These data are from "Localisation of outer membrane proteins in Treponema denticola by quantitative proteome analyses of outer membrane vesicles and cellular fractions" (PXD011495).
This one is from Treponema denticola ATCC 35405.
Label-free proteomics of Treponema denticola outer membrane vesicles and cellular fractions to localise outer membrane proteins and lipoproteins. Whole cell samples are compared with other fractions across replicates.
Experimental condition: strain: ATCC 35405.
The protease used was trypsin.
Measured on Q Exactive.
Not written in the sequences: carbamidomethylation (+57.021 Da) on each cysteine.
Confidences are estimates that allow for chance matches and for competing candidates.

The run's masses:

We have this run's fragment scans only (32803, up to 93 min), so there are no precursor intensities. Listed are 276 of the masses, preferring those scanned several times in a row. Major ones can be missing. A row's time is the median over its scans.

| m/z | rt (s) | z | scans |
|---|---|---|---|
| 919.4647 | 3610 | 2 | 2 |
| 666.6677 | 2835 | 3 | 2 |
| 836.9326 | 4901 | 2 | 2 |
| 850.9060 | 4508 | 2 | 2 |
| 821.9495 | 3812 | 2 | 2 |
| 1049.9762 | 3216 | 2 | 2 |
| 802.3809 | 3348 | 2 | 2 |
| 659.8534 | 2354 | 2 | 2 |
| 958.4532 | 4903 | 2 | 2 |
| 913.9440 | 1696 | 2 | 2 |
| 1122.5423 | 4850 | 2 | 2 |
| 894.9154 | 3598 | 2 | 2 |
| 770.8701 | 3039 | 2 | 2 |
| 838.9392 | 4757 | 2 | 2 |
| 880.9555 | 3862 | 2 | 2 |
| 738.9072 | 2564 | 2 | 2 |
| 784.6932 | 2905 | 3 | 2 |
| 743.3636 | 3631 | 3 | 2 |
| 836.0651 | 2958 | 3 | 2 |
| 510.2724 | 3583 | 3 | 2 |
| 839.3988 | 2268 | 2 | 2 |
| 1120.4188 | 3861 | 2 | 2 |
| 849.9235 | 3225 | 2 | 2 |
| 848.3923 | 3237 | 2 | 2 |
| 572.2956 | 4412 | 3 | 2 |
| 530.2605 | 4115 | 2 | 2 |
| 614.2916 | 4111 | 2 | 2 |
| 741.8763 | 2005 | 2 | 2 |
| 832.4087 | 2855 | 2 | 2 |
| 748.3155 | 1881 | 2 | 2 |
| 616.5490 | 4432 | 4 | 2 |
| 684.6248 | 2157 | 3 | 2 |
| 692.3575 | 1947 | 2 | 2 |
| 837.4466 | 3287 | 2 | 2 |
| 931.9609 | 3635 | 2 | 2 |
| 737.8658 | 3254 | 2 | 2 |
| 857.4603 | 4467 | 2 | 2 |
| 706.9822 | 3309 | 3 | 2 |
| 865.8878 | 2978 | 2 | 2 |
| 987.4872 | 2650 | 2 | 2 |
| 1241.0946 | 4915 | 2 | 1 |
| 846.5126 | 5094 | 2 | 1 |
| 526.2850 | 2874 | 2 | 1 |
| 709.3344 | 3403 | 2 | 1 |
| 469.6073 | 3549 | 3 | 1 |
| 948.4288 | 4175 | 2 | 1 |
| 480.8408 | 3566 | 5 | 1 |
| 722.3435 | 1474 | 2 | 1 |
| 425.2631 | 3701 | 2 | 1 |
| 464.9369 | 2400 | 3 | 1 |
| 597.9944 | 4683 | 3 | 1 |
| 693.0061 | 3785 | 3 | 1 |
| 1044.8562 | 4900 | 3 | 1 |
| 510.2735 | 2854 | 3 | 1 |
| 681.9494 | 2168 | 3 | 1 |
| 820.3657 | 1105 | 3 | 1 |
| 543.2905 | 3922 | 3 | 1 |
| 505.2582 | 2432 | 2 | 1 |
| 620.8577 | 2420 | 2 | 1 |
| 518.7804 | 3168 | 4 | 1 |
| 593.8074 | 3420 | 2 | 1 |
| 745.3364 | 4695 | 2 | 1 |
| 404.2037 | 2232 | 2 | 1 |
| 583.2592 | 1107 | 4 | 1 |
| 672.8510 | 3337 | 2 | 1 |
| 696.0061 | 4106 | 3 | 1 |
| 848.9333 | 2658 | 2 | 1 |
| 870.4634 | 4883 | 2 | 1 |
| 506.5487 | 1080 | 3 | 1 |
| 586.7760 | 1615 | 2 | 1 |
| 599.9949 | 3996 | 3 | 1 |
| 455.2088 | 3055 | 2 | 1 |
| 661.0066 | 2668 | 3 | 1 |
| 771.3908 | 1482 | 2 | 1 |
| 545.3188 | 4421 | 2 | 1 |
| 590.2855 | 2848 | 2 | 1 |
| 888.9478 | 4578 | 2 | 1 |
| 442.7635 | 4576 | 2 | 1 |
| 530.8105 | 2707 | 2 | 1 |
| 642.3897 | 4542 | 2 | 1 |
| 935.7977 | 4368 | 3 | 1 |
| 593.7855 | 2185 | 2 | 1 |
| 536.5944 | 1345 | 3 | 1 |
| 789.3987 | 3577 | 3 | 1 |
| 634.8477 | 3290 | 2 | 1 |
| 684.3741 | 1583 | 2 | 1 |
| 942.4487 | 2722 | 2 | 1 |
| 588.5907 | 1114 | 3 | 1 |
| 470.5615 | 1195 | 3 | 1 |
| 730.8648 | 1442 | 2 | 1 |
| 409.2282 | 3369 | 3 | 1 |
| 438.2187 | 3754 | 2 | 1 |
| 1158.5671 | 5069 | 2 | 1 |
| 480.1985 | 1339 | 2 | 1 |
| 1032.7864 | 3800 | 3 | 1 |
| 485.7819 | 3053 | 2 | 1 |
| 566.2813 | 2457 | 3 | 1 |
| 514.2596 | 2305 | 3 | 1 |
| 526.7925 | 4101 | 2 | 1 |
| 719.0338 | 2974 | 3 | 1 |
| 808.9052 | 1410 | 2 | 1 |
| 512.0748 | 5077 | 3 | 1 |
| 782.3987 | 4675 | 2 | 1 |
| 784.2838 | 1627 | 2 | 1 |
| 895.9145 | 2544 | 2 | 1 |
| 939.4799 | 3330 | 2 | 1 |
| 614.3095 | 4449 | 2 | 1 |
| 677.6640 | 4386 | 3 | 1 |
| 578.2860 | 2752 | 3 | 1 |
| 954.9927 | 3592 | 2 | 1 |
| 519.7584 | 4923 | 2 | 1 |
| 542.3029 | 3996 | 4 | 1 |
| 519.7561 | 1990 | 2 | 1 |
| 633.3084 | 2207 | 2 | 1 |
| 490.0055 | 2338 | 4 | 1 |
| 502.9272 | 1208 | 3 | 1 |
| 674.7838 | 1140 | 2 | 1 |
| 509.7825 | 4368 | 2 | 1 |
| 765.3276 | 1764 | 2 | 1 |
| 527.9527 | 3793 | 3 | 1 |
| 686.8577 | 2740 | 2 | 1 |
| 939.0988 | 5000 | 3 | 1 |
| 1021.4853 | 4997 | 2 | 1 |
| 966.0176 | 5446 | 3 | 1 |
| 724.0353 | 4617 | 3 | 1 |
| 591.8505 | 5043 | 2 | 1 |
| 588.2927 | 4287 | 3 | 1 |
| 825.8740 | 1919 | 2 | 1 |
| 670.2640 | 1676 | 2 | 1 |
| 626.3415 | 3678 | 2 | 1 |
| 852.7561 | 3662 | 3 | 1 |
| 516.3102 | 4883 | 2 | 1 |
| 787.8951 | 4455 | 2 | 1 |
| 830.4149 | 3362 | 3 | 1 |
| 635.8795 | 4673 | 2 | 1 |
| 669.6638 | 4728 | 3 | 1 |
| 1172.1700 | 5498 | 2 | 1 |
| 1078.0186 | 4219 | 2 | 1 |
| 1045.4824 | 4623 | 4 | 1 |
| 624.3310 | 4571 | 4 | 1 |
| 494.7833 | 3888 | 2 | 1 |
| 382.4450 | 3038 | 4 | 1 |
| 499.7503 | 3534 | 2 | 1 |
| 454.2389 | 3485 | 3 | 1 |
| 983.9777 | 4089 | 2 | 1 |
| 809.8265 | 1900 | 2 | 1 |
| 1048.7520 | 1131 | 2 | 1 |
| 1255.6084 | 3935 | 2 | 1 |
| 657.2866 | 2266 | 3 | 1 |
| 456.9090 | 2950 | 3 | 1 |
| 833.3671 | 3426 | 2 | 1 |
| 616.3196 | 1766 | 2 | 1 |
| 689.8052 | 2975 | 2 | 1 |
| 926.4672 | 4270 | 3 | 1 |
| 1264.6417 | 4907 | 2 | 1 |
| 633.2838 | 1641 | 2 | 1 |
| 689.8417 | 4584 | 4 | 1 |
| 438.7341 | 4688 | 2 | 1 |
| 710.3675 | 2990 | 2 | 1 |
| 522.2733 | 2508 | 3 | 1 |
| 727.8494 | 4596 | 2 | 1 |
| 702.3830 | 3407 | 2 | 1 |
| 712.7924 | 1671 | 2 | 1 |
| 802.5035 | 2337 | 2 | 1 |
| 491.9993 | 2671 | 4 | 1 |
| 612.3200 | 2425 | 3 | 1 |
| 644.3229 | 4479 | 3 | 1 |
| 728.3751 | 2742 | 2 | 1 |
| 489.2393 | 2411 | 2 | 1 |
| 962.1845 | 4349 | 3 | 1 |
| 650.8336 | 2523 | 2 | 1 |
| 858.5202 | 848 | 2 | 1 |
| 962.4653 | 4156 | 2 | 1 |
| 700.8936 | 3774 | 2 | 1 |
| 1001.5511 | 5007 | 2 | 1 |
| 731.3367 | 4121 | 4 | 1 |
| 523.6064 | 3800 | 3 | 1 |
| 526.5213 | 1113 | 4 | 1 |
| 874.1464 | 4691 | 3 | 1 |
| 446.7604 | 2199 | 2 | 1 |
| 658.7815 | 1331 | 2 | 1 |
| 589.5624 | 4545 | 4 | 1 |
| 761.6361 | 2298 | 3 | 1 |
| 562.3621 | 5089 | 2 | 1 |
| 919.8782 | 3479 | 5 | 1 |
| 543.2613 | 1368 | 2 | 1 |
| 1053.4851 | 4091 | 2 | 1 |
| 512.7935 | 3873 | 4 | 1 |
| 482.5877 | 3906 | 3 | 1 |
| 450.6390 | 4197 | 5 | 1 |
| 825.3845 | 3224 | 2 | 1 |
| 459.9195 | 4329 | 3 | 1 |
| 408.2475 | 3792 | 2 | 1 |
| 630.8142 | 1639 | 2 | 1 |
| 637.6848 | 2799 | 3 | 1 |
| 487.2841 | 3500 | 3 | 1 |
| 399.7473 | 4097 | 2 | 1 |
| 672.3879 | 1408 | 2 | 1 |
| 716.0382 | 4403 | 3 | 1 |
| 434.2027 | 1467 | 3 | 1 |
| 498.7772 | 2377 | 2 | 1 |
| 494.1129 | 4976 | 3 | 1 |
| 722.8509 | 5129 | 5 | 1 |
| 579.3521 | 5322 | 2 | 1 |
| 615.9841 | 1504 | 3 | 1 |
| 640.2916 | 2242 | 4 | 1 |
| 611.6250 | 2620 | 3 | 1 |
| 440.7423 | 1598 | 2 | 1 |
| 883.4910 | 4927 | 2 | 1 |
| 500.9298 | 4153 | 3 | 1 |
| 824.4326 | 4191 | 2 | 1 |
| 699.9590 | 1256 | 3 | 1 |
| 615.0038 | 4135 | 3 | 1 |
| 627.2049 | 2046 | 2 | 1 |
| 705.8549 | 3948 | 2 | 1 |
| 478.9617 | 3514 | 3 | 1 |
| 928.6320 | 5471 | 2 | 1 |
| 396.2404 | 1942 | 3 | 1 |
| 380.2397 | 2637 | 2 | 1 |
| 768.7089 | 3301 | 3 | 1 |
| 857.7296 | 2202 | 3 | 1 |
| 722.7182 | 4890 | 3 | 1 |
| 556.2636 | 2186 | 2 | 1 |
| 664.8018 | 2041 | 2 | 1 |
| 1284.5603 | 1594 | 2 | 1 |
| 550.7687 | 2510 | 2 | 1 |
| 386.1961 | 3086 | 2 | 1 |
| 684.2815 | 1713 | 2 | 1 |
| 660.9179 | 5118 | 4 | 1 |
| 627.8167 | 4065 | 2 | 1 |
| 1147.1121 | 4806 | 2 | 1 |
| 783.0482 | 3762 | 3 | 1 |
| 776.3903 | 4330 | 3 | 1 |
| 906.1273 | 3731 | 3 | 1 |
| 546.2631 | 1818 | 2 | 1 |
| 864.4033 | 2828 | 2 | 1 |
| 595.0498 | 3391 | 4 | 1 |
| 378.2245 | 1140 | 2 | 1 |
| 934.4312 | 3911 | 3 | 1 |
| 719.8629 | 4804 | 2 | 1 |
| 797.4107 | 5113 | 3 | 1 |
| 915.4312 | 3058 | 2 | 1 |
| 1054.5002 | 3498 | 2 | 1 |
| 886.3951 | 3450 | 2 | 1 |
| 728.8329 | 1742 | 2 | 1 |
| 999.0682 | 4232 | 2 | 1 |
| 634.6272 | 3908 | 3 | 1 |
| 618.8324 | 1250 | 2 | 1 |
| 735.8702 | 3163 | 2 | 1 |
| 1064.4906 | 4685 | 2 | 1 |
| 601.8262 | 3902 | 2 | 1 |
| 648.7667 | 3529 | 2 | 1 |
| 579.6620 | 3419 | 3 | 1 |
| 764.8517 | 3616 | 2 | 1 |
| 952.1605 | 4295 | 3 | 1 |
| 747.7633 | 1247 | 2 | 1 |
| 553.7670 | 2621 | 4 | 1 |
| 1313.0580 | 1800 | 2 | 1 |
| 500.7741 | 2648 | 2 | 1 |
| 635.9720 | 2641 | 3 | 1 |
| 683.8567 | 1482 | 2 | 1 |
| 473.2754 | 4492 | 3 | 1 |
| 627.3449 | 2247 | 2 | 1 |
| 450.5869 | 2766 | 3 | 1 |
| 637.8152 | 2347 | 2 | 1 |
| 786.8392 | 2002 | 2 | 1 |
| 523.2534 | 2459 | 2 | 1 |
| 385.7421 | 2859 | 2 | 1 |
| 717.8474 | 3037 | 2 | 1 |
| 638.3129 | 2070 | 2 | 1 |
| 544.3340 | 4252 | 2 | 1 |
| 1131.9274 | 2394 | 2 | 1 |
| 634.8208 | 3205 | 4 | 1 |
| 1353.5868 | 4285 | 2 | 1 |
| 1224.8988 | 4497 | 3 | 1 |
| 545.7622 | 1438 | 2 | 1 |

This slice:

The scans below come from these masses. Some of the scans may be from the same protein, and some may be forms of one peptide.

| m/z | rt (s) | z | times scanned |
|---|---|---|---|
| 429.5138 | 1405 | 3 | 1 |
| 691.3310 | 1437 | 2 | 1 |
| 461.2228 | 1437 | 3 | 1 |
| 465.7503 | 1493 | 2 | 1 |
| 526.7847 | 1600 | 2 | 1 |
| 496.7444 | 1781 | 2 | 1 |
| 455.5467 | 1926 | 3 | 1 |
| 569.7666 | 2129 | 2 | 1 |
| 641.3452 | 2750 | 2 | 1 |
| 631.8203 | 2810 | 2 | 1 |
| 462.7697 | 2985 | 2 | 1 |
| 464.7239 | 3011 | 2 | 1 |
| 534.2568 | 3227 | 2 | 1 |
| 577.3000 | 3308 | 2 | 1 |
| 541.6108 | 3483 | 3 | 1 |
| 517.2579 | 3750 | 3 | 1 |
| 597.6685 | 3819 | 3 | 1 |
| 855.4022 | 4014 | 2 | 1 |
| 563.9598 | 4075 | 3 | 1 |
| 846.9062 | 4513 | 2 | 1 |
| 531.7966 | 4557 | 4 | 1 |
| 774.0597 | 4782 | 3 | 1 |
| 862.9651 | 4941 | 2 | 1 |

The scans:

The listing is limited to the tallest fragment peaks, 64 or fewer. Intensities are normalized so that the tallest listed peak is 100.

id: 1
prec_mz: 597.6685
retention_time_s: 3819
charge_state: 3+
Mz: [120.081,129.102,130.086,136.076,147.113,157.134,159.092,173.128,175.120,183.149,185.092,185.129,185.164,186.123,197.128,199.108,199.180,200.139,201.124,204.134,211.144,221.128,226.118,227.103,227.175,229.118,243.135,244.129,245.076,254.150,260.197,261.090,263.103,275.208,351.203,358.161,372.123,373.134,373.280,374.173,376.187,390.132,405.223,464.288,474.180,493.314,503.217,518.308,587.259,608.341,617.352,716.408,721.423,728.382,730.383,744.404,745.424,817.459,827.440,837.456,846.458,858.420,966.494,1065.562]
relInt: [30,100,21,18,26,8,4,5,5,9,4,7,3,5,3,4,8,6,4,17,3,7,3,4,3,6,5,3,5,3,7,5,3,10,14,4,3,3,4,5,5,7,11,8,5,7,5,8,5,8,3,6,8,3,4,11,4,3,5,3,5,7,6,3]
Call: IASIKDDDLVIDFAKK
Est. probability: 0.90
Peak identities: 120.081 (imm. F), 129.102 (y(1)-H2O), 130.086 (y(1)-NH3), 147.113 (y(1)), 157.134 (a(2)), 185.129 (b(2)), 254.150 (b(3)-H2O), 275.208 (y(2)), 376.187 (internal-IDF), 474.180 (internal-KDDD), 493.314 (y(4)), 608.341 (y(5)), 721.423 (y(6)), 858.420 (b(8))
Likely co-fragmented peptide: TFRLPETTTQDELLK/3 at m/z 597.99, with 260.197 (y(2)), 373.280 (y(3)), 405.223 (b(3)), 518.308 (b(4)), 617.352 (y(5)), 744.404 (b(6)), 846.458 (y(7))

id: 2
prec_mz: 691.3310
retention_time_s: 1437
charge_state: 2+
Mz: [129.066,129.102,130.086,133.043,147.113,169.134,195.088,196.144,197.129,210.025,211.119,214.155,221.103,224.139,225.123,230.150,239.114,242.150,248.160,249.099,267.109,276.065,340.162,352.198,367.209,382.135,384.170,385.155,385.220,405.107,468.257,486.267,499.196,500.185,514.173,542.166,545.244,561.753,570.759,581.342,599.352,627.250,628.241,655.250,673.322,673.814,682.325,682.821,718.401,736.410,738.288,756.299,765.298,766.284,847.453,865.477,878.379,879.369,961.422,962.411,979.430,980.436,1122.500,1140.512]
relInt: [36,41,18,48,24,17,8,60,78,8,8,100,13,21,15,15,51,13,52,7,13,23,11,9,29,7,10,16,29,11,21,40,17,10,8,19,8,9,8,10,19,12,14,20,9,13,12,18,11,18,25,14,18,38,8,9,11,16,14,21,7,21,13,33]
Call: QICDEHLTHTK
Est. probability: 0.99
Peak identities: 129.102 (y(1)-H2O), 130.086 (y(1)-NH3), 133.043 (imm. C(cam)), 147.113 (y(1)), 211.119 (internal-TH-CO), 214.155 (a(2)), 221.103 (internal-TH-H2O), 224.139 (b(2)-H2O), 225.123 (b(2)-NH3), 230.150 (y(2)-H2O), 239.114 (internal-TH), 242.150 (b(2)), 248.160 (y(2)), 249.099 (internal-EH-H2O), 267.109 (internal-EH), 276.065 (internal-CD), 340.162 (internal-THT), 352.198 (internal-HLT), 367.209 (y(3)-H2O), 382.135 (internal-DEH), 384.170 (b(3)-H2O), 385.155 (b(3)-NH3), 385.220 (y(3)), 405.107 (internal-CDE), 468.257 (y(4)-H2O), 486.267 (y(4)), 499.196 (b(4)-H2O), 500.185 (b(4)-NH3), 542.166 (internal-CDEH), 561.753 (y(9)-H2O++), 570.759 (y(9)++), 581.342 (y(5)-H2O), 599.352 (y(5)), 628.241 (b(5)-H2O), 682.325 (prec-H2O++), 682.821 (prec-NH3++), 718.401 (y(6)-H2O), 736.410 (y(6)), 765.298 (b(6)-H2O), 766.284 (b(6)-NH3), 878.379 (b(7)-H2O), 879.369 (b(7)-NH3), 979.430 (b(8)-H2O), 1122.500 (y(9)-H2O), 1140.512 (y(9))

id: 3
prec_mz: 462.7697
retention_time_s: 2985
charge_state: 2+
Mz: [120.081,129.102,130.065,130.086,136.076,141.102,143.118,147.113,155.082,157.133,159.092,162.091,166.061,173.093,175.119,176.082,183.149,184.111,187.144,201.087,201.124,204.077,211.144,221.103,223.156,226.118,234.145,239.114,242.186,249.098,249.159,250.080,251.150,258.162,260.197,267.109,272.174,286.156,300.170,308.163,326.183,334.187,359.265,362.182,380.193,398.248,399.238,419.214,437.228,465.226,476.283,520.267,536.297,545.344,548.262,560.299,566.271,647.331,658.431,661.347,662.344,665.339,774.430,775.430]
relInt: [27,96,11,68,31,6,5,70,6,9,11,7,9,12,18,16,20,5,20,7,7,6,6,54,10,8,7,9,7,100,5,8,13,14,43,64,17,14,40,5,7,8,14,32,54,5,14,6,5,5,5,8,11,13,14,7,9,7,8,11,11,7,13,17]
Call: EHIWVLK
Est. probability: 0.99
Peak identities: 129.102 (y(1)-H2O), 130.086 (y(1)-NH3), 147.113 (y(1)), 159.092 (imm. W), 223.156 (internal-HI-CO), 239.114 (a(2)), 242.186 (y(2)-H2O), 249.098 (b(2)-H2O), 251.150 (internal-HI), 258.162 (internal-WV-CO), 260.197 (y(2)), 267.109 (b(2)), 272.174 (internal-IW-CO), 286.156 (internal-WV), 300.170 (internal-IW), 359.265 (y(3)), 362.182 (b(3)-H2O), 380.193 (b(3)), 398.248 (y(6)++), 399.238 (internal-IWV), 437.228 (internal-HIW), 536.297 (internal-HIWV), 545.344 (y(4)), 548.262 (b(4)-H2O), 566.271 (b(4)), 647.331 (b(5)-H2O), 658.431 (y(5)), 665.339 (b(5))

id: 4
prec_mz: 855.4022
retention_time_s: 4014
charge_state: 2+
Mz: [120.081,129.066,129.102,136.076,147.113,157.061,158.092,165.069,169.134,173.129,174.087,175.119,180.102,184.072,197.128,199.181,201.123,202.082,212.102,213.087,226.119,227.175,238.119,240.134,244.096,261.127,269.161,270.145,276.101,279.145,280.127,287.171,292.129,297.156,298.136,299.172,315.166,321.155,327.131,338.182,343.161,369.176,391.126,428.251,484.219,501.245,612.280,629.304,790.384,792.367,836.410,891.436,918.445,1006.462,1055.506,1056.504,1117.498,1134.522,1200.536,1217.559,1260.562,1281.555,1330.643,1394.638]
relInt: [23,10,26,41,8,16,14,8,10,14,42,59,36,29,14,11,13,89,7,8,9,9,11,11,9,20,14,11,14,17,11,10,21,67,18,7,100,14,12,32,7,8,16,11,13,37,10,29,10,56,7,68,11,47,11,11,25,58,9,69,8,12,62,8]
Call: NSILM[Oxidation]QDVYQYYR via the M+1 peak
Est. probability: 0.99
Peak identities: 136.076 (imm. Y), 158.092 (y(1)-NH3), 173.129 (internal-SI-CO), 174.087 (a(2)), 175.119 (y(1)), 184.072 (b(2)-H2O), 199.181 (internal-IL-CO), 201.123 (internal-SI), 202.082 (b(2)), 227.175 (internal-IL), 261.127 (internal-LM[Oxidation]), 276.101 (internal-M[Oxidation]Q), 287.171 (a(3)), 292.129 (internal-YQ), 297.156 (b(3)-H2O), 298.136 (b(3)-NH3), 315.166 (b(3)), 321.155 (y(2)-NH3), 327.131 (internal-YY), 338.182 (y(2)), 343.161 (internal-QDV), 391.126 (internal-M[Oxidation]QD), 428.251 (b(4)), 484.219 (y(3)-NH3), 501.245 (y(3)), 612.280 (y(4)-NH3), 629.304 (y(4)), 792.367 (y(5)), 891.436 (y(6)), 1006.462 (y(7)), 1117.498 (y(8)-NH3), 1134.522 (y(8)), 1217.559 (y(9)-CH4SO), 1281.555 (y(9)), 1330.643 (y(10)-CH4SO), 1394.638 (y(10))

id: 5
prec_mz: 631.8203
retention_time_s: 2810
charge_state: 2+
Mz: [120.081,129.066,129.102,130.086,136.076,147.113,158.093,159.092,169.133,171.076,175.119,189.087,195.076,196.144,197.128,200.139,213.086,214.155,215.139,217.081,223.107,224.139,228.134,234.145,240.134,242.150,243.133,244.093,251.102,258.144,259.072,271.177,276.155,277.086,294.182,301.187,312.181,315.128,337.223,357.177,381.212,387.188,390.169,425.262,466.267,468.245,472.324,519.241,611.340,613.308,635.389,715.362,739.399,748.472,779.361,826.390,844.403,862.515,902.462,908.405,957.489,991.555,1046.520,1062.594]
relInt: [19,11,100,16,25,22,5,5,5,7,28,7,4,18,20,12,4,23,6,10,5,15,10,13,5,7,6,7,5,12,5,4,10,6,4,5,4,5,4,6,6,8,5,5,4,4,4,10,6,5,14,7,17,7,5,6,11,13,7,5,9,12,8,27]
Call: QLIEM[Oxidation]LNEEK
Est. probability: 0.99
Peak identities: 129.102 (y(1)-H2O), 130.086 (y(1)-NH3), 147.113 (y(1)), 214.155 (a(2)), 224.139 (b(2)-H2O), 242.150 (b(2)), 258.144 (y(2)-H2O), 276.155 (y(2)), 337.223 (b(3)-H2O), 357.177 (internal-LNE), 387.188 (y(3)-H2O), 390.169 (internal-IEM[Oxidation]), 466.267 (b(4)-H2O), 519.241 (y(4)), 715.362 (y(6)-CH4SO), 779.361 (y(6)), 844.403 (y(7)-CH4SO), 908.405 (y(7)), 957.489 (y(8)-CH4SO)
Likely co-fragmented peptide: AKAENIYLIAR/2 at m/z 631.37, with 175.119 (y(1)), 200.139 (b(2)), 271.177 (b(3)), 472.324 (y(4)), 635.389 (y(5)), 748.472 (y(6)), 862.515 (y(7)), 991.555 (y(8)), 1062.594 (y(9))

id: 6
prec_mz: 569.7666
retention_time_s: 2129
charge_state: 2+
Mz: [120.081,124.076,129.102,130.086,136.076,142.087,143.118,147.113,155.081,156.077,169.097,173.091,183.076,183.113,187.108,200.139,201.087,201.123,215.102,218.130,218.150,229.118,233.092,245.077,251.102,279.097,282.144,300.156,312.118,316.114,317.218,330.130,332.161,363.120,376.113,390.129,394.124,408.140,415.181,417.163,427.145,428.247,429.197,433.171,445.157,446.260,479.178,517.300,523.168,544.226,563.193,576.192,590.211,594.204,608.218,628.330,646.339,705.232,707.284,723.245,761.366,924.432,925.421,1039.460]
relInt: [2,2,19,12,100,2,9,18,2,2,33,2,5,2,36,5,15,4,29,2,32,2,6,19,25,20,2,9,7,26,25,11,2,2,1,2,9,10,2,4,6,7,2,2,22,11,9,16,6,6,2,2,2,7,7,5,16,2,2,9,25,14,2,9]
Call: VDYDEAEVAK
Est. probability: 0.99
Peak identities: 129.102 (y(1)-H2O), 130.086 (y(1)-NH3), 136.076 (imm. Y), 147.113 (y(1)), 173.091 (internal-EA-CO), 183.076 (internal-EA-H2O), 187.108 (a(2)), 200.139 (y(2)-H2O), 201.087 (internal-EA), 201.123 (y(2)-NH3), 215.102 (b(2)), 218.150 (y(2)), 229.118 (internal-EV), 245.077 (internal-DE), 251.102 (internal-DY-CO), 279.097 (internal-DY), 282.144 (internal-AEV-H2O), 300.156 (internal-AEV), 312.118 (internal-EAE-H2O), 316.114 (internal-DEA), 317.218 (y(3)), 330.130 (internal-EAE), 390.129 (internal-YDE-H2O), 394.124 (internal-DYD), 408.140 (internal-YDE), 428.247 (y(4)-H2O), 429.197 (internal-EAEV), 445.157 (internal-DEAE), 446.260 (y(4)), 479.178 (internal-YDEA), 517.300 (y(5)), 523.168 (internal-DYDE), 628.330 (y(6)-H2O), 646.339 (y(6)), 761.366 (y(7)), 924.432 (y(8)), 1039.460 (y(9))

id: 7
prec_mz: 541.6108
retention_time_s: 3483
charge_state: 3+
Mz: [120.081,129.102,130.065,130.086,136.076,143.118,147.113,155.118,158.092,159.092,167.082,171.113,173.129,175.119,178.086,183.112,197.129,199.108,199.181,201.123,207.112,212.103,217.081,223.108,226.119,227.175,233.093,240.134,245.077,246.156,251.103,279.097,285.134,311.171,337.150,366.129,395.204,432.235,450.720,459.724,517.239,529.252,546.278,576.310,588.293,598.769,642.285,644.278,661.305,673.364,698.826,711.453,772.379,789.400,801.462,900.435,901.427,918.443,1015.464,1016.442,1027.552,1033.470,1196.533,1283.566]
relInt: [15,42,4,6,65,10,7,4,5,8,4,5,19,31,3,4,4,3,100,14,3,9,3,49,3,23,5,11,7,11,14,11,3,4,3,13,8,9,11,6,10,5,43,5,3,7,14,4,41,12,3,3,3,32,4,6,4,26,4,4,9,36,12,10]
Call: LILSYDEKDNWAR
Est. probability: 0.99
Peak identities: 136.076 (imm. Y), 158.092 (y(1)-NH3), 159.092 (imm. W), 173.129 (internal-LS-CO), 175.119 (y(1)), 183.112 (internal-LS-H2O), 199.181 (a(2)), 201.123 (internal-LS), 217.081 (internal-DE-CO), 223.108 (internal-SY-CO), 227.175 (b(2)), 233.093 (internal-SY-H2O), 245.077 (internal-DE), 246.156 (y(2)), 251.103 (internal-SY), 279.097 (internal-YD), 366.129 (internal-SYD), 395.204 (y(6)++), 432.235 (y(3)), 450.720 (y(7)-H2O++), 459.724 (y(7)++), 517.239 (y(8)++), 529.252 (y(4)-NH3), 546.278 (y(4)), 598.769 (y(9)++), 642.285 (y(10)++), 644.278 (y(5)-NH3), 661.305 (y(5)), 698.826 (y(11)++), 772.379 (y(6)-NH3), 789.400 (y(6)), 900.435 (y(7)-H2O), 918.443 (y(7)), 1015.464 (y(8)-H2O), 1016.442 (y(8)-NH3), 1033.470 (y(8)), 1196.533 (y(9)), 1283.566 (y(10))

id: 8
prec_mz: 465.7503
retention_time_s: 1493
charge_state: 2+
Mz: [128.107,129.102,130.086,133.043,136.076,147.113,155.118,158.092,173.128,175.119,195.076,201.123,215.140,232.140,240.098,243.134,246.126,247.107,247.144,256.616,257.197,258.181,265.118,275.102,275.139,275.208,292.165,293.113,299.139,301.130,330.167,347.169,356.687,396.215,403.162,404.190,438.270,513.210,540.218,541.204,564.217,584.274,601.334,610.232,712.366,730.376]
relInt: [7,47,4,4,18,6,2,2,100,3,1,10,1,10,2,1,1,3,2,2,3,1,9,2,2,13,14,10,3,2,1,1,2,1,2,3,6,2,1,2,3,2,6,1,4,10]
Call: SIEYYKK
Est. probability: 0.99
Peak identities: 129.102 (y(1)-H2O), 130.086 (y(1)-NH3), 136.076 (imm. Y), 147.113 (y(1)), 173.128 (a(2)), 201.123 (b(2)), 215.140 (internal-IE-CO), 243.134 (internal-IE), 257.197 (y(2)-H2O), 258.181 (y(2)-NH3), 265.118 (internal-EY-CO), 275.102 (internal-EY-H2O), 275.208 (y(2)), 292.165 (internal-YK), 293.113 (internal-EY), 330.167 (b(3)), 356.687 (y(5)-H2O++), 438.270 (y(3)), 584.274 (internal-EYYK), 601.334 (y(4)), 712.366 (y(5)-H2O), 730.376 (y(5))

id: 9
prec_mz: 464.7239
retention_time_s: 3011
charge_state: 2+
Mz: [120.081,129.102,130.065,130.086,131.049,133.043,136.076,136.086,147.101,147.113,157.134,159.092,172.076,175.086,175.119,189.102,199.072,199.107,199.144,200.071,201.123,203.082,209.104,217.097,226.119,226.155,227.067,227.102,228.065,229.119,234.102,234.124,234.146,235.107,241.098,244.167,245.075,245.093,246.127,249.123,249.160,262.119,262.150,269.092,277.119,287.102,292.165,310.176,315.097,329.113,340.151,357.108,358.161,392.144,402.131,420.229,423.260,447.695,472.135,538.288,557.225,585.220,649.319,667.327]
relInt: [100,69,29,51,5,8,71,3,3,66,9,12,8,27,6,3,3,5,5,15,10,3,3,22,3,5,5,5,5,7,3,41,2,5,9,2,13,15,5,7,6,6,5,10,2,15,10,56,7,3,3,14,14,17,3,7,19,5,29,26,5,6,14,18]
Call: NFEDLYK
Est. probability: 0.99
Peak identities: 120.081 (imm. F), 129.102 (y(1)-H2O), 130.086 (y(1)-NH3), 136.076 (imm. Y), 147.113 (y(1)), 201.123 (internal-DL-CO), 227.067 (internal-ED-H2O), 229.119 (internal-DL), 234.124 (a(2)), 245.075 (internal-ED), 245.093 (b(2)-NH3), 249.123 (internal-FE-CO), 262.119 (b(2)), 277.119 (internal-FE), 292.165 (y(2)-H2O), 310.176 (y(2)), 340.151 (internal-EDL-H2O), 358.161 (internal-EDL), 392.144 (internal-FED), 423.260 (y(3)), 538.288 (y(4)), 649.319 (y(5)-H2O), 667.327 (y(5))

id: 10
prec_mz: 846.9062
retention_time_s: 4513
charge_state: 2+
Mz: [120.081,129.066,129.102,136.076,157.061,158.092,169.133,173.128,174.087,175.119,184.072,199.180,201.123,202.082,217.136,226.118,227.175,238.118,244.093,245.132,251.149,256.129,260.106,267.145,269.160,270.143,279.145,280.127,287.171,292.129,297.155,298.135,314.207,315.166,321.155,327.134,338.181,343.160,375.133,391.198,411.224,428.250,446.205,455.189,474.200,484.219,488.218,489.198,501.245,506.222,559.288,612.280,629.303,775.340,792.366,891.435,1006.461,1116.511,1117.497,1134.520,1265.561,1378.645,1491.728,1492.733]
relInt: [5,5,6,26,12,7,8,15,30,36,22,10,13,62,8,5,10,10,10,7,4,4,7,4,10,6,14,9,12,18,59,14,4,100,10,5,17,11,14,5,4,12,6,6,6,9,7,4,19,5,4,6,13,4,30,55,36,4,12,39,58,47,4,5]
Call: NSILMQDVYQYYR
Est. probability: 0.99
Peak identities: 136.076 (imm. Y), 158.092 (y(1)-NH3), 173.128 (internal-SI-CO), 174.087 (a(2)), 175.119 (y(1)), 184.072 (b(2)-H2O), 199.180 (internal-IL-CO), 201.123 (internal-SI), 202.082 (b(2)), 217.136 (internal-LM-CO), 227.175 (internal-IL), 244.093 (internal-QD), 245.132 (internal-LM), 260.106 (internal-MQ), 287.171 (a(3)), 292.129 (internal-YQ), 297.155 (b(3)-H2O), 314.207 (internal-SIL), 315.166 (b(3)), 321.155 (y(2)-NH3), 327.134 (internal-YY), 338.181 (y(2)), 343.160 (internal-QDV), 375.133 (internal-MQD), 391.198 (internal-VYQ), 411.224 (b(4)-NH3), 428.250 (b(4)), 455.189 (internal-YQY), 474.200 (internal-MQDV), 484.219 (y(3)-NH3), 488.218 (internal-LMQD), 501.245 (y(3)), 506.222 (internal-QDVY), 559.288 (b(5)), 612.280 (y(4)-NH3), 629.303 (y(4)), 775.340 (y(5)-NH3), 792.366 (y(5)), 891.435 (y(6)), 1006.461 (y(7)), 1116.511 (y(8)-H2O), 1117.497 (y(8)-NH3), 1134.520 (y(8)), 1265.561 (y(9)), 1378.645 (y(10)), 1491.728 (y(11)), 1492.733 (y(11) M+1)

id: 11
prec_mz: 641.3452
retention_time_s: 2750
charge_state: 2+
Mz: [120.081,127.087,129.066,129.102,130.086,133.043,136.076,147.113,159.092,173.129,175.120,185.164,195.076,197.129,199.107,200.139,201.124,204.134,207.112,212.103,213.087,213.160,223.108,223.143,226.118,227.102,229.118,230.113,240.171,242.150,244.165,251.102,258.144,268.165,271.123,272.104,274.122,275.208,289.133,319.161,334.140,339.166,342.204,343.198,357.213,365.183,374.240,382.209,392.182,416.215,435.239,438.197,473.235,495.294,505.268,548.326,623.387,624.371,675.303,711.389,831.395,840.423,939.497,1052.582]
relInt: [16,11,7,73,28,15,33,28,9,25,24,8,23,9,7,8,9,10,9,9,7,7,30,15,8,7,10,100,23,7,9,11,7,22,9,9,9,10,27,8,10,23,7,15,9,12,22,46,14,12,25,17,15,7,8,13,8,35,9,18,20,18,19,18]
Call: TQIVEYLCKK
Est. probability: 0.99
Peak identities: 129.102 (y(1)-H2O), 130.086 (y(1)-NH3), 133.043 (imm. C(cam)), 136.076 (imm. Y), 147.113 (y(1)), 212.103 (b(2)-H2O), 213.087 (b(2)-NH3), 230.113 (b(2)), 275.208 (y(2)), 342.204 (internal-IVE), 343.198 (b(3)), 392.182 (internal-VEY), 435.239 (y(3)), 505.268 (internal-IVEY), 548.326 (y(4)), 711.389 (y(5)), 840.423 (y(6)), 939.497 (y(7)), 1052.582 (y(8))

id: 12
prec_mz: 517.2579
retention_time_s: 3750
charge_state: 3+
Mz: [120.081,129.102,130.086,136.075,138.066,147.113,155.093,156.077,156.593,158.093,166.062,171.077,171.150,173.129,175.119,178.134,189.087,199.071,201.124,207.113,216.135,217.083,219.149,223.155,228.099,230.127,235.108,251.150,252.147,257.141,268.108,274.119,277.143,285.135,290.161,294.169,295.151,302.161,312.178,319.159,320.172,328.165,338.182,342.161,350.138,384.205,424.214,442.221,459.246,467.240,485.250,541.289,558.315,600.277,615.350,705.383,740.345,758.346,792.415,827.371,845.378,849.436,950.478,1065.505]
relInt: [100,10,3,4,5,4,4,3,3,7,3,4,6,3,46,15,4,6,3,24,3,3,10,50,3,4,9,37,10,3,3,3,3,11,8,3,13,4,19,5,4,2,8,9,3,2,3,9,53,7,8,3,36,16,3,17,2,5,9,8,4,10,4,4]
Call: HISFDTGSFVFHR
Est. probability: 0.99
Peak identities: 120.081 (imm. F), 156.593 (y(2)++), 158.093 (y(1)-NH3), 173.129 (internal-IS-CO), 175.119 (y(1)), 189.087 (internal-DT-CO), 199.071 (internal-DT-H2O), 201.124 (internal-IS), 207.113 (internal-SF-CO), 217.083 (internal-DT), 223.155 (a(2)), 230.127 (y(3)++), 235.108 (internal-SF), 251.150 (b(2)), 257.141 (internal-FH-CO), 285.135 (internal-FH), 294.169 (y(2)-H2O), 295.151 (y(2)-NH3), 312.178 (y(2)), 320.172 (b(3)-H2O), 338.182 (b(3)), 342.161 (b(6)-H2O++), 384.205 (internal-VFH), 442.221 (y(3)-NH3), 459.246 (y(3)), 467.240 (b(4)-H2O), 485.250 (b(4)), 541.289 (y(4)-NH3), 558.315 (y(4)), 600.277 (b(5)), 705.383 (y(5)), 758.346 (b(7)), 792.415 (y(6)), 827.371 (b(8)-H2O), 845.378 (b(8)), 849.436 (y(7)), 950.478 (y(8)), 1065.505 (y(9))

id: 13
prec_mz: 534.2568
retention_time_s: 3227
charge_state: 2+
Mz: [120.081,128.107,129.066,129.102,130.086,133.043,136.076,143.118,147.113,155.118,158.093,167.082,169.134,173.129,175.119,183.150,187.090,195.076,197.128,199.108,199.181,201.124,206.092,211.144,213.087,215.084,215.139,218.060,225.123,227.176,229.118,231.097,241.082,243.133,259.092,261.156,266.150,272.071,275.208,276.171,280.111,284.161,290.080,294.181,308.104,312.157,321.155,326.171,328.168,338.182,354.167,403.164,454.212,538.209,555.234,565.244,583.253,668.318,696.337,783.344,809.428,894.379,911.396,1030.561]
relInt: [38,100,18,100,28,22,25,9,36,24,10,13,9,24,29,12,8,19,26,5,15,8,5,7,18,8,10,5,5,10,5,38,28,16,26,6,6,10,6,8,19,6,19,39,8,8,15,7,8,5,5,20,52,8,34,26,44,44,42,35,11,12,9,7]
Call: EEIIECFK
Est. probability: 0.99
Peak identities: 120.081 (imm. F), 129.102 (y(1)-H2O), 130.086 (y(1)-NH3), 133.043 (imm. C(cam)), 147.113 (y(1)), 231.097 (a(2)), 241.082 (b(2)-H2O), 259.092 (b(2)), 276.171 (y(2)-H2O), 294.181 (y(2)), 354.167 (b(3)-H2O), 403.164 (internal-IEC), 454.212 (y(3)), 565.244 (y(4)-H2O), 583.253 (y(4)), 696.337 (y(5)), 809.428 (y(6))

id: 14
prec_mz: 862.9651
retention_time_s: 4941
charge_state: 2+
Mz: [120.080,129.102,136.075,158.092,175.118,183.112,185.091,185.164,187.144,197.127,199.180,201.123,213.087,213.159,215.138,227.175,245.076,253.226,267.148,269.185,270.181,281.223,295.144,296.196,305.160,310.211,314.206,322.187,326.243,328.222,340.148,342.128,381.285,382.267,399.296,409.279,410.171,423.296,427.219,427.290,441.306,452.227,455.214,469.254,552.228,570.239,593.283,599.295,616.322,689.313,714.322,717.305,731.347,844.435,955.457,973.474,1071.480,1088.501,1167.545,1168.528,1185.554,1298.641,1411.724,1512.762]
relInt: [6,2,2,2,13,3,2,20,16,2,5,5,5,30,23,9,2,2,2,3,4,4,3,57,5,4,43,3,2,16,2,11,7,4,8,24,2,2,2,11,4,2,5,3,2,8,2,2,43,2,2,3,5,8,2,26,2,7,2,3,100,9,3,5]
Call: LVTLIPDEIDFFFR
Est. probability: 0.99
Peak identities: 120.080 (imm. F), 158.092 (y(1)-NH3), 175.118 (y(1)), 183.112 (internal-VT-H2O), 185.091 (internal-PD-CO), 185.164 (a(2)), 187.144 (internal-TL-CO), 197.127 (internal-TL-H2O), 199.180 (internal-LI-CO), 201.123 (internal-VT), 213.087 (internal-PD), 213.159 (b(2)), 215.138 (internal-TL), 227.175 (internal-LI), 245.076 (internal-DE), 267.148 (internal-FF-CO), 295.144 (internal-FF), 296.196 (b(3)-H2O), 305.160 (y(2)-NH3), 310.211 (internal-TLI-H2O), 314.206 (b(3)), 322.187 (y(2)), 328.222 (internal-TLI), 342.128 (internal-PDE), 399.296 (a(4)), 409.279 (b(4)-H2O), 410.171 (internal-DFF), 427.290 (b(4)), 452.227 (y(3)-NH3), 455.214 (internal-IPDE), 469.254 (y(3)), 570.239 (internal-PDEID), 593.283 (y(9)++), 599.295 (y(4)-NH3), 616.322 (y(4)), 714.322 (y(5)-NH3), 717.305 (internal-PDEIDF), 731.347 (y(5)), 844.435 (y(6)), 955.457 (y(7)-H2O), 973.474 (y(7)), 1071.480 (y(8)-NH3), 1088.501 (y(8)), 1167.545 (y(9)-H2O), 1168.528 (y(9)-NH3), 1185.554 (y(9)), 1298.641 (y(10)), 1411.724 (y(11)), 1512.762 (y(12))

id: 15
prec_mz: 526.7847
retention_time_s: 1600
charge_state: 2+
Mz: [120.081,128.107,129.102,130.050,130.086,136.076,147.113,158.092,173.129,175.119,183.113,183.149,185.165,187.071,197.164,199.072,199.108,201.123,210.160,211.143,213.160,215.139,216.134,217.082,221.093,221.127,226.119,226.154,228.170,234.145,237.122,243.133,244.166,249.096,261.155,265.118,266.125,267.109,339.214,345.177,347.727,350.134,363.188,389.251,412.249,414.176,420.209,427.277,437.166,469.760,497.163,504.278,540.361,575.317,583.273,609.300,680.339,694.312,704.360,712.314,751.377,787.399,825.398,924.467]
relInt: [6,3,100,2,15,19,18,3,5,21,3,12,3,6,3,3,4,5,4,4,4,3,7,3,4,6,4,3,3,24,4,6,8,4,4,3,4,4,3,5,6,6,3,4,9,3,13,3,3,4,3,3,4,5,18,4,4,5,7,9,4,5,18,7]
Call: KVLEYGESK
Est. probability: 0.99
Peak identities: 129.102 (y(1)-H2O), 130.086 (y(1)-NH3), 136.076 (imm. Y), 147.113 (y(1)), 210.160 (b(2)-H2O), 211.143 (b(2)-NH3), 216.134 (y(2)-H2O), 228.170 (b(2)), 234.145 (y(2)), 345.177 (y(3)-H2O), 350.134 (internal-EYG), 363.188 (y(3)), 420.209 (y(4)), 437.166 (internal-YGES), 583.273 (y(5)), 712.314 (y(6)), 825.398 (y(7)), 924.467 (y(8))

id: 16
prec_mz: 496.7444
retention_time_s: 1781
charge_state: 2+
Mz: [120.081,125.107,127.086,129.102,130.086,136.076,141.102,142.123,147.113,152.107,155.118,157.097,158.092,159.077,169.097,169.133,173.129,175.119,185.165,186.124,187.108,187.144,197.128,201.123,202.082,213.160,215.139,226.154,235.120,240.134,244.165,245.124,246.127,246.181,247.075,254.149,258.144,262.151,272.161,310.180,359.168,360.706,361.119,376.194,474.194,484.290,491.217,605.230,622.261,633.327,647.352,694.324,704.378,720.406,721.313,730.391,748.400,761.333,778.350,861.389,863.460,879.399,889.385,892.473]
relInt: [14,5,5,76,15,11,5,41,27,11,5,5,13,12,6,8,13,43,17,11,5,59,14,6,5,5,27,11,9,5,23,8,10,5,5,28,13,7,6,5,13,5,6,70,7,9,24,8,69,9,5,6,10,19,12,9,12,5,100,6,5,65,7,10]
Call: ITGVMDNSR
Est. probability: 0.99
Peak identities: 129.102 (internal-GV-CO), 157.097 (internal-GV), 158.092 (y(1)-NH3), 159.077 (internal-TG), 175.119 (y(1)), 187.144 (a(2)), 197.128 (b(2)-H2O), 202.082 (internal-NS), 215.139 (b(2)), 240.134 (internal-TGV-H2O), 244.165 (a(3)), 245.124 (y(2)-NH3), 247.075 (internal-MD), 254.149 (b(3)-H2O), 258.144 (internal-TGV), 262.151 (y(2)), 272.161 (b(3)), 359.168 (y(3)-NH3), 361.119 (internal-MDN), 376.194 (y(3)), 474.194 (y(4)-NH3), 491.217 (y(4)), 605.230 (y(5)-NH3), 622.261 (y(5)), 778.350 (y(7)), 861.389 (y(8)-H2O), 879.399 (y(8))

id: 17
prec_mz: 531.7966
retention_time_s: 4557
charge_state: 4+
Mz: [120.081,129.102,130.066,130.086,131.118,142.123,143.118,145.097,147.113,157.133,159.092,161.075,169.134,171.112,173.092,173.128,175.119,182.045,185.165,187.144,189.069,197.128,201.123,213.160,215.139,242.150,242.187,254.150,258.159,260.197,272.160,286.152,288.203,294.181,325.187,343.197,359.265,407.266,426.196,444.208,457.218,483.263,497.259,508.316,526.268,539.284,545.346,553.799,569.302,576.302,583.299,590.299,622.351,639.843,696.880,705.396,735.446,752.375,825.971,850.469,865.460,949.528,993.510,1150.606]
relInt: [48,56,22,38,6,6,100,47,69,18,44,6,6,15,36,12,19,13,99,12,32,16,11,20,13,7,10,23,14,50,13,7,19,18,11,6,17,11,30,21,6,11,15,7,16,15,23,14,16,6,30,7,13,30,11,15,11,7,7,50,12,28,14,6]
Relative to scan 3, the neutral mass is about 1199.63 Da heavier. Recurring here: that scan's y(1), y(2), y(3) and y(4).
Call: MGITALQTLDREHIWVLK
Est. probability: 0.90
Peak identities: 129.102 (y(1)-H2O), 130.086 (y(1)-NH3), 147.113 (y(1)), 159.092 (imm. W), 161.075 (a(2)), 189.069 (b(2)), 242.187 (y(2)-H2O), 254.150 (internal-GIT-H2O), 260.197 (y(2)), 272.160 (internal-GIT), 325.187 (internal-LQT-H2O), 343.197 (internal-LQT), 359.265 (y(3)), 545.346 (y(4)), 696.880 (y(11)-NH3++), 705.396 (y(11)++), 825.971 (y(13)++)

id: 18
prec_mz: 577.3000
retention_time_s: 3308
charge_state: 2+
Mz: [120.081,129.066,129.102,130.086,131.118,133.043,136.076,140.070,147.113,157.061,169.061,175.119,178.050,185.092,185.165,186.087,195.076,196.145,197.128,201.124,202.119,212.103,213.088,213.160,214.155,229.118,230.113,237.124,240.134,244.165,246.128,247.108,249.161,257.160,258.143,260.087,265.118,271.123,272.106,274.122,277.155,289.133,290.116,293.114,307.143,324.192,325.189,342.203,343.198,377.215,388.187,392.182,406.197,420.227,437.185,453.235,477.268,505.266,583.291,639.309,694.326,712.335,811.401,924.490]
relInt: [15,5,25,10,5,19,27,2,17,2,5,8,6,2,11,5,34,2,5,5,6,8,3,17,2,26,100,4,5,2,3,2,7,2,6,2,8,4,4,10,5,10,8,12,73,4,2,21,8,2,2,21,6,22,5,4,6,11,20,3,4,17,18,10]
Relative to scan 11, this peptide measures about 128.09 Da lighter. Shared peaks include scan 11's b(2), b(3) and y(1). Moved by the same mass: scan 11's y(3) to 307.143 (y(2) here), y(4) to 420.227 (y(3) here), y(5) to 583.291 (y(4) here), y(6) to 712.335 (y(5) here), y(7) to 811.401 (y(6) here).
Call: TQIVEYLCK
Est. probability: 0.99
Peak identities: 129.102 (y(1)-H2O), 130.086 (y(1)-NH3), 133.043 (imm. C(cam)), 136.076 (imm. Y), 147.113 (y(1)), 185.165 (internal-IV-CO), 201.124 (internal-VE-CO), 202.119 (a(2)), 212.103 (b(2)-H2O), 213.088 (b(2)-NH3), 213.160 (internal-IV), 229.118 (internal-VE), 230.113 (b(2)), 246.128 (internal-LC-CO), 249.161 (internal-YL-CO), 265.118 (internal-EY-CO), 274.122 (internal-LC), 277.155 (internal-YL), 289.133 (y(2)-H2O), 290.116 (y(2)-NH3), 293.114 (internal-EY), 307.143 (y(2)), 324.192 (internal-IVE-H2O), 325.189 (b(3)-H2O), 342.203 (internal-IVE), 343.198 (b(3)), 388.187 (internal-EYL-H2O), 392.182 (internal-VEY), 406.197 (internal-EYL), 420.227 (y(3)), 437.185 (internal-YLC), 505.266 (internal-IVEY), 583.291 (y(4)), 694.326 (y(5)-H2O), 712.335 (y(5)), 811.401 (y(6)), 924.490 (y(7))

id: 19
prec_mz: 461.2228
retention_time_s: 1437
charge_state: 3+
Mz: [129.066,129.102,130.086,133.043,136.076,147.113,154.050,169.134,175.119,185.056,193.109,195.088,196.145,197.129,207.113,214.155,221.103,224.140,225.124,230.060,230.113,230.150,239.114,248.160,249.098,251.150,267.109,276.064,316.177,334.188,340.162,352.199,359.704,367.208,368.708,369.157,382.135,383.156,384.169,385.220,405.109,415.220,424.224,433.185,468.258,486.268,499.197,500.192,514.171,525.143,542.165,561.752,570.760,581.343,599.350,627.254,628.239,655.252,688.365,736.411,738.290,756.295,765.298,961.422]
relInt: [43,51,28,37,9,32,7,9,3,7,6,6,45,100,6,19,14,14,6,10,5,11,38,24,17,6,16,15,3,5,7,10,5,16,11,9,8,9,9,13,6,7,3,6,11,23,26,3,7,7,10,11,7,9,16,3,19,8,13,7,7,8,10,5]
Same neutral mass as scan 2, in a different charge state and at about the same time. The peaks in common include scan 2's y(1), y(2), y(3), y(4), y(5), y(6) and y(9)++.
Call: QICDEHLTHTK
Est. probability: 0.99
Peak identities: 129.102 (y(1)-H2O), 130.086 (y(1)-NH3), 133.043 (imm. C(cam)), 147.113 (y(1)), 214.155 (a(2)), 224.140 (b(2)-H2O), 225.124 (b(2)-NH3), 230.150 (y(2)-H2O), 248.160 (y(2)), 334.188 (internal-HLT-H2O), 340.162 (internal-THT), 352.199 (internal-HLT), 359.704 (y(6)-H2O++), 367.208 (y(3)-H2O), 368.708 (y(6)++), 382.135 (internal-DEH), 383.156 (b(6)-H2O++), 384.169 (b(3)-H2O), 385.220 (y(3)), 405.109 (internal-CDE), 424.224 (y(7)-H2O++), 468.258 (y(4)-H2O), 486.268 (y(4)), 499.197 (b(4)-H2O), 542.165 (internal-CDEH), 561.752 (y(9)-H2O++), 570.760 (y(9)++), 581.343 (y(5)-H2O), 599.350 (y(5)), 628.239 (b(5)-H2O), 736.411 (y(6)), 765.298 (b(6)-H2O)

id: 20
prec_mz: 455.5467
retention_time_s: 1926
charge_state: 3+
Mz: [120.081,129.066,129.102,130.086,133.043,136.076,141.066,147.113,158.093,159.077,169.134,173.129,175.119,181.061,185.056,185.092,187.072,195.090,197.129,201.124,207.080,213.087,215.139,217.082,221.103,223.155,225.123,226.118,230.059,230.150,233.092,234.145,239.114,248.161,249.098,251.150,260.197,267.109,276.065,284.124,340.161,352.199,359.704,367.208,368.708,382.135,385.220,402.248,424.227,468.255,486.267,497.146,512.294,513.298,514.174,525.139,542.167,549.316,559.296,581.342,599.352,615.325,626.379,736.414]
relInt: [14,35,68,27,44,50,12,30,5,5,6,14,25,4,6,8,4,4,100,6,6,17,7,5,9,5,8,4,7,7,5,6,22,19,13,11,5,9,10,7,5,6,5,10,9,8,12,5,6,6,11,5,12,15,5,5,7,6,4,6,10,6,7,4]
Relative to scan 19, this peptide measures about 17.03 Da lighter. Recurring here: that scan's y(1), y(2), y(3), y(4), y(5), y(6) and y(6)++.
Call: [Gln->pyro-Glu]-QICDEHLTHTK
Est. probability: 0.99
Peak identities: 129.102 (y(1)-H2O), 130.086 (y(1)-NH3), 133.043 (imm. C(cam)), 147.113 (y(1)), 197.129 (a(2)), 225.123 (b(2)), 230.150 (y(2)-H2O), 248.161 (y(2)), 340.161 (internal-THT), 352.199 (internal-HLT), 359.704 (y(6)-H2O++), 367.208 (y(3)-H2O), 368.708 (y(6)++), 382.135 (internal-DEH), 385.220 (y(3)), 424.227 (y(7)-H2O++), 468.255 (y(4)-H2O), 486.267 (y(4)), 542.167 (internal-CDEH), 581.342 (y(5)-H2O), 599.352 (y(5)), 736.414 (y(6))

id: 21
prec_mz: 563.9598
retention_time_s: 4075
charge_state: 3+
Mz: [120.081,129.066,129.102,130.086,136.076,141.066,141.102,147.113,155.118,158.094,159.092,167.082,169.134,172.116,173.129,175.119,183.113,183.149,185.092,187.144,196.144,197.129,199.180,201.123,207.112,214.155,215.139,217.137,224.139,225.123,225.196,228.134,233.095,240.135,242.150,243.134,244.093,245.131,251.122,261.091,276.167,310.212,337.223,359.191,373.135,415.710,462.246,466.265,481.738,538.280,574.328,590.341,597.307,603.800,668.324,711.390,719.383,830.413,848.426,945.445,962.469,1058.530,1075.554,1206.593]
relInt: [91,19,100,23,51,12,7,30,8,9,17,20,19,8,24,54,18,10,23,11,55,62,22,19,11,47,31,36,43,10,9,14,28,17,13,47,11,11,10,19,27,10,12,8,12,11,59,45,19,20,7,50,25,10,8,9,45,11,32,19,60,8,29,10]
Call: QLIEMLNEEKWTR
Est. probability: 0.99
Peak identities: 158.094 (y(1)-NH3), 159.092 (imm. W), 175.119 (y(1)), 214.155 (a(2)), 215.139 (internal-IE-CO), 217.137 (internal-ML-CO), 224.139 (b(2)-H2O), 225.123 (b(2)-NH3), 228.134 (internal-LN), 233.095 (internal-EM-CO), 242.150 (b(2)), 243.134 (internal-IE), 244.093 (internal-NE), 245.131 (internal-ML), 261.091 (internal-EM), 276.167 (y(2)), 337.223 (b(3)-H2O), 373.135 (internal-NEE), 415.710 (y(6)-H2O++), 462.246 (y(3)), 466.265 (b(4)-H2O), 481.738 (y(7)++), 538.280 (y(8)++), 590.341 (y(4)), 597.307 (b(5)-H2O), 603.800 (y(9)++), 668.324 (y(10)++), 719.383 (y(5)), 830.413 (y(6)-H2O), 848.426 (y(6)), 945.445 (y(7)-NH3), 962.469 (y(7)), 1058.530 (y(8)-NH3), 1075.554 (y(8)), 1206.593 (y(9))

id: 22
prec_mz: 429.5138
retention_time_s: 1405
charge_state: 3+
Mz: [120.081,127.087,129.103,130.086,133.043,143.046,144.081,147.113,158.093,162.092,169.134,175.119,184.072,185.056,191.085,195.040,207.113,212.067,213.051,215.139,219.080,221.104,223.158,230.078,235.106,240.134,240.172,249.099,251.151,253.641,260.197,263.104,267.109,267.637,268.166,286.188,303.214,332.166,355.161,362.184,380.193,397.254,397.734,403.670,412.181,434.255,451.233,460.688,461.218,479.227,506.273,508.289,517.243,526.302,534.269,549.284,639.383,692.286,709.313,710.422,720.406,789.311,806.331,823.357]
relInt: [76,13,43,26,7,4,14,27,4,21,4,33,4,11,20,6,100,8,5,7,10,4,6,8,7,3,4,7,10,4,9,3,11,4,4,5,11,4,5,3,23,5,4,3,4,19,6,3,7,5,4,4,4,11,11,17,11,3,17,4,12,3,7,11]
Call: SFDNNCDMKR
Est. probability: 0.99
Peak identities: 120.081 (imm. F), 133.043 (imm. C(cam)), 158.093 (y(1)-NH3), 175.119 (y(1)), 207.113 (a(2)), 230.078 (internal-DN), 235.106 (b(2)), 263.104 (internal-FD), 286.188 (y(2)-NH3), 303.214 (y(2)), 355.161 (y(5)++), 403.670 (y(6)-NH3++), 412.181 (y(6)++), 434.255 (y(3)), 460.688 (y(7)-NH3++), 549.284 (y(4)), 692.286 (y(5)-NH3), 709.313 (y(5)), 806.331 (y(6)-NH3), 823.357 (y(6))

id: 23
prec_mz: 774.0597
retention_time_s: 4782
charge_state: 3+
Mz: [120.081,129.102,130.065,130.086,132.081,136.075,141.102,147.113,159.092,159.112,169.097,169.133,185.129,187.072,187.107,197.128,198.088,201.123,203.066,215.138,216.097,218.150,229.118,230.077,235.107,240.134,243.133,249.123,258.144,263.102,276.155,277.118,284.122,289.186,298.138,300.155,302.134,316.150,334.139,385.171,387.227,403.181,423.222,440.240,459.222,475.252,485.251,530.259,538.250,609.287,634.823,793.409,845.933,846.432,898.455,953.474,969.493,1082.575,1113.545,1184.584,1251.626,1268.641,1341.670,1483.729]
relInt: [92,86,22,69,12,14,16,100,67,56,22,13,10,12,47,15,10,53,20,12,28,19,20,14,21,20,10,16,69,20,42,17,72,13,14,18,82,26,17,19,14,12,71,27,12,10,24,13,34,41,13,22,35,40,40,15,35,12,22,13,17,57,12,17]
Call: VSDLSQPWRPVFDAIADFEK
Est. probability: 0.99
Peak identities: 120.081 (imm. F), 129.102 (y(1)-H2O), 130.086 (y(1)-NH3), 147.113 (y(1)), 159.092 (imm. W), 159.112 (a(2)), 169.097 (b(2)-H2O), 169.133 (internal-PV-CO), 185.129 (internal-AI), 187.072 (internal-DA), 187.107 (b(2)), 197.128 (internal-PV), 198.088 (internal-SQ-H2O), 201.123 (internal-LS), 203.066 (internal-SD), 216.097 (internal-SQ), 229.118 (internal-DL), 235.107 (internal-FD-CO), 249.123 (internal-FE-CO), 258.144 (y(2)-H2O), 263.102 (internal-FD), 276.155 (y(2)), 277.118 (internal-FE), 284.122 (b(3)-H2O), 298.138 (internal-SDL-H2O), 300.155 (internal-DAI), 302.134 (b(3)), 316.150 (internal-SDL), 334.139 (internal-FDA), 403.181 (internal-SDLS), 423.222 (y(3)), 440.240 (internal-PWR), 459.222 (internal-PVFD), 530.259 (internal-PVFDA), 538.250 (y(4)), 609.287 (y(5)), 793.409 (y(7)), 845.933 (y(14)++), 846.432 (y(14)++ M+1), 953.474 (y(16)++), 1251.626 (y(11))

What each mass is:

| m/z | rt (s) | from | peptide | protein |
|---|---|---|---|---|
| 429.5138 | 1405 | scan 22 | SFDNNCDMKR | greA |
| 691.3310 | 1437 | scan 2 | QICDEHLTHTK | greA |
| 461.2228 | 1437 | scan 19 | QICDEHLTHTK | greA |
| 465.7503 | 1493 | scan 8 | SIEYYKK | greA |
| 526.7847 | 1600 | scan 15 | KVLEYGESK | greA |
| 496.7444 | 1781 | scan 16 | ITGVMDNSR | greA |
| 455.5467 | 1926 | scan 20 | [Gln->pyro-Glu]-QICDEHLTHTK | greA |
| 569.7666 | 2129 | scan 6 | VDYDEAEVAK | greA |
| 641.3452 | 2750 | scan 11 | TQIVEYLCKK | greA |
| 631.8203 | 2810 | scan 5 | QLIEM[Oxidation]LNEEK | greA |
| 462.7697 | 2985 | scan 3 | EHIWVLK | greA |
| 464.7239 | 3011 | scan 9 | NFEDLYK | greA |
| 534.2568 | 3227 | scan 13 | EEIIECFK | greA |
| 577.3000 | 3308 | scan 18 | TQIVEYLCK | greA |
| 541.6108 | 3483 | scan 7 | LILSYDEKDNWAR | greA |
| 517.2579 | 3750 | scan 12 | HISFDTGSFVFHR | greA |
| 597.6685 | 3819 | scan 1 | IASIKDDDLVIDFAKK | greA |
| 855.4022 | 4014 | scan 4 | NSILM[Oxidation]QDVYQYYR via the M+1 peak | greA |
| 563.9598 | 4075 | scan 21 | QLIEMLNEEKWTR | greA |
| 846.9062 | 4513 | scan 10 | NSILMQDVYQYYR | greA |
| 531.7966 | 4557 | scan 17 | MGITALQTLDREHIWVLK | greA |
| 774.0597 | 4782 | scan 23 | VSDLSQPWRPVFDAIADFEK | greA |
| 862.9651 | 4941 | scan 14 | LVTLIPDEIDFFFR | greA |

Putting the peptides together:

- Scans 1, 2, 3, 4, 5, 6, 7, 8, 9, 10, 11, 12, 13, 14, 15, 16, 17, 18, 19, 20, 21, 22 and 23: 20 peptides of Transcription elongation factor GreA (greA, Q73J81). These scans cover residues 7-19, 29-35, 51-61, 98-115, 143-152, 167-173, 194-207, 212-233, 247-267, 282-314, 321-336, 345-362 and 388-397 of its 901 residues.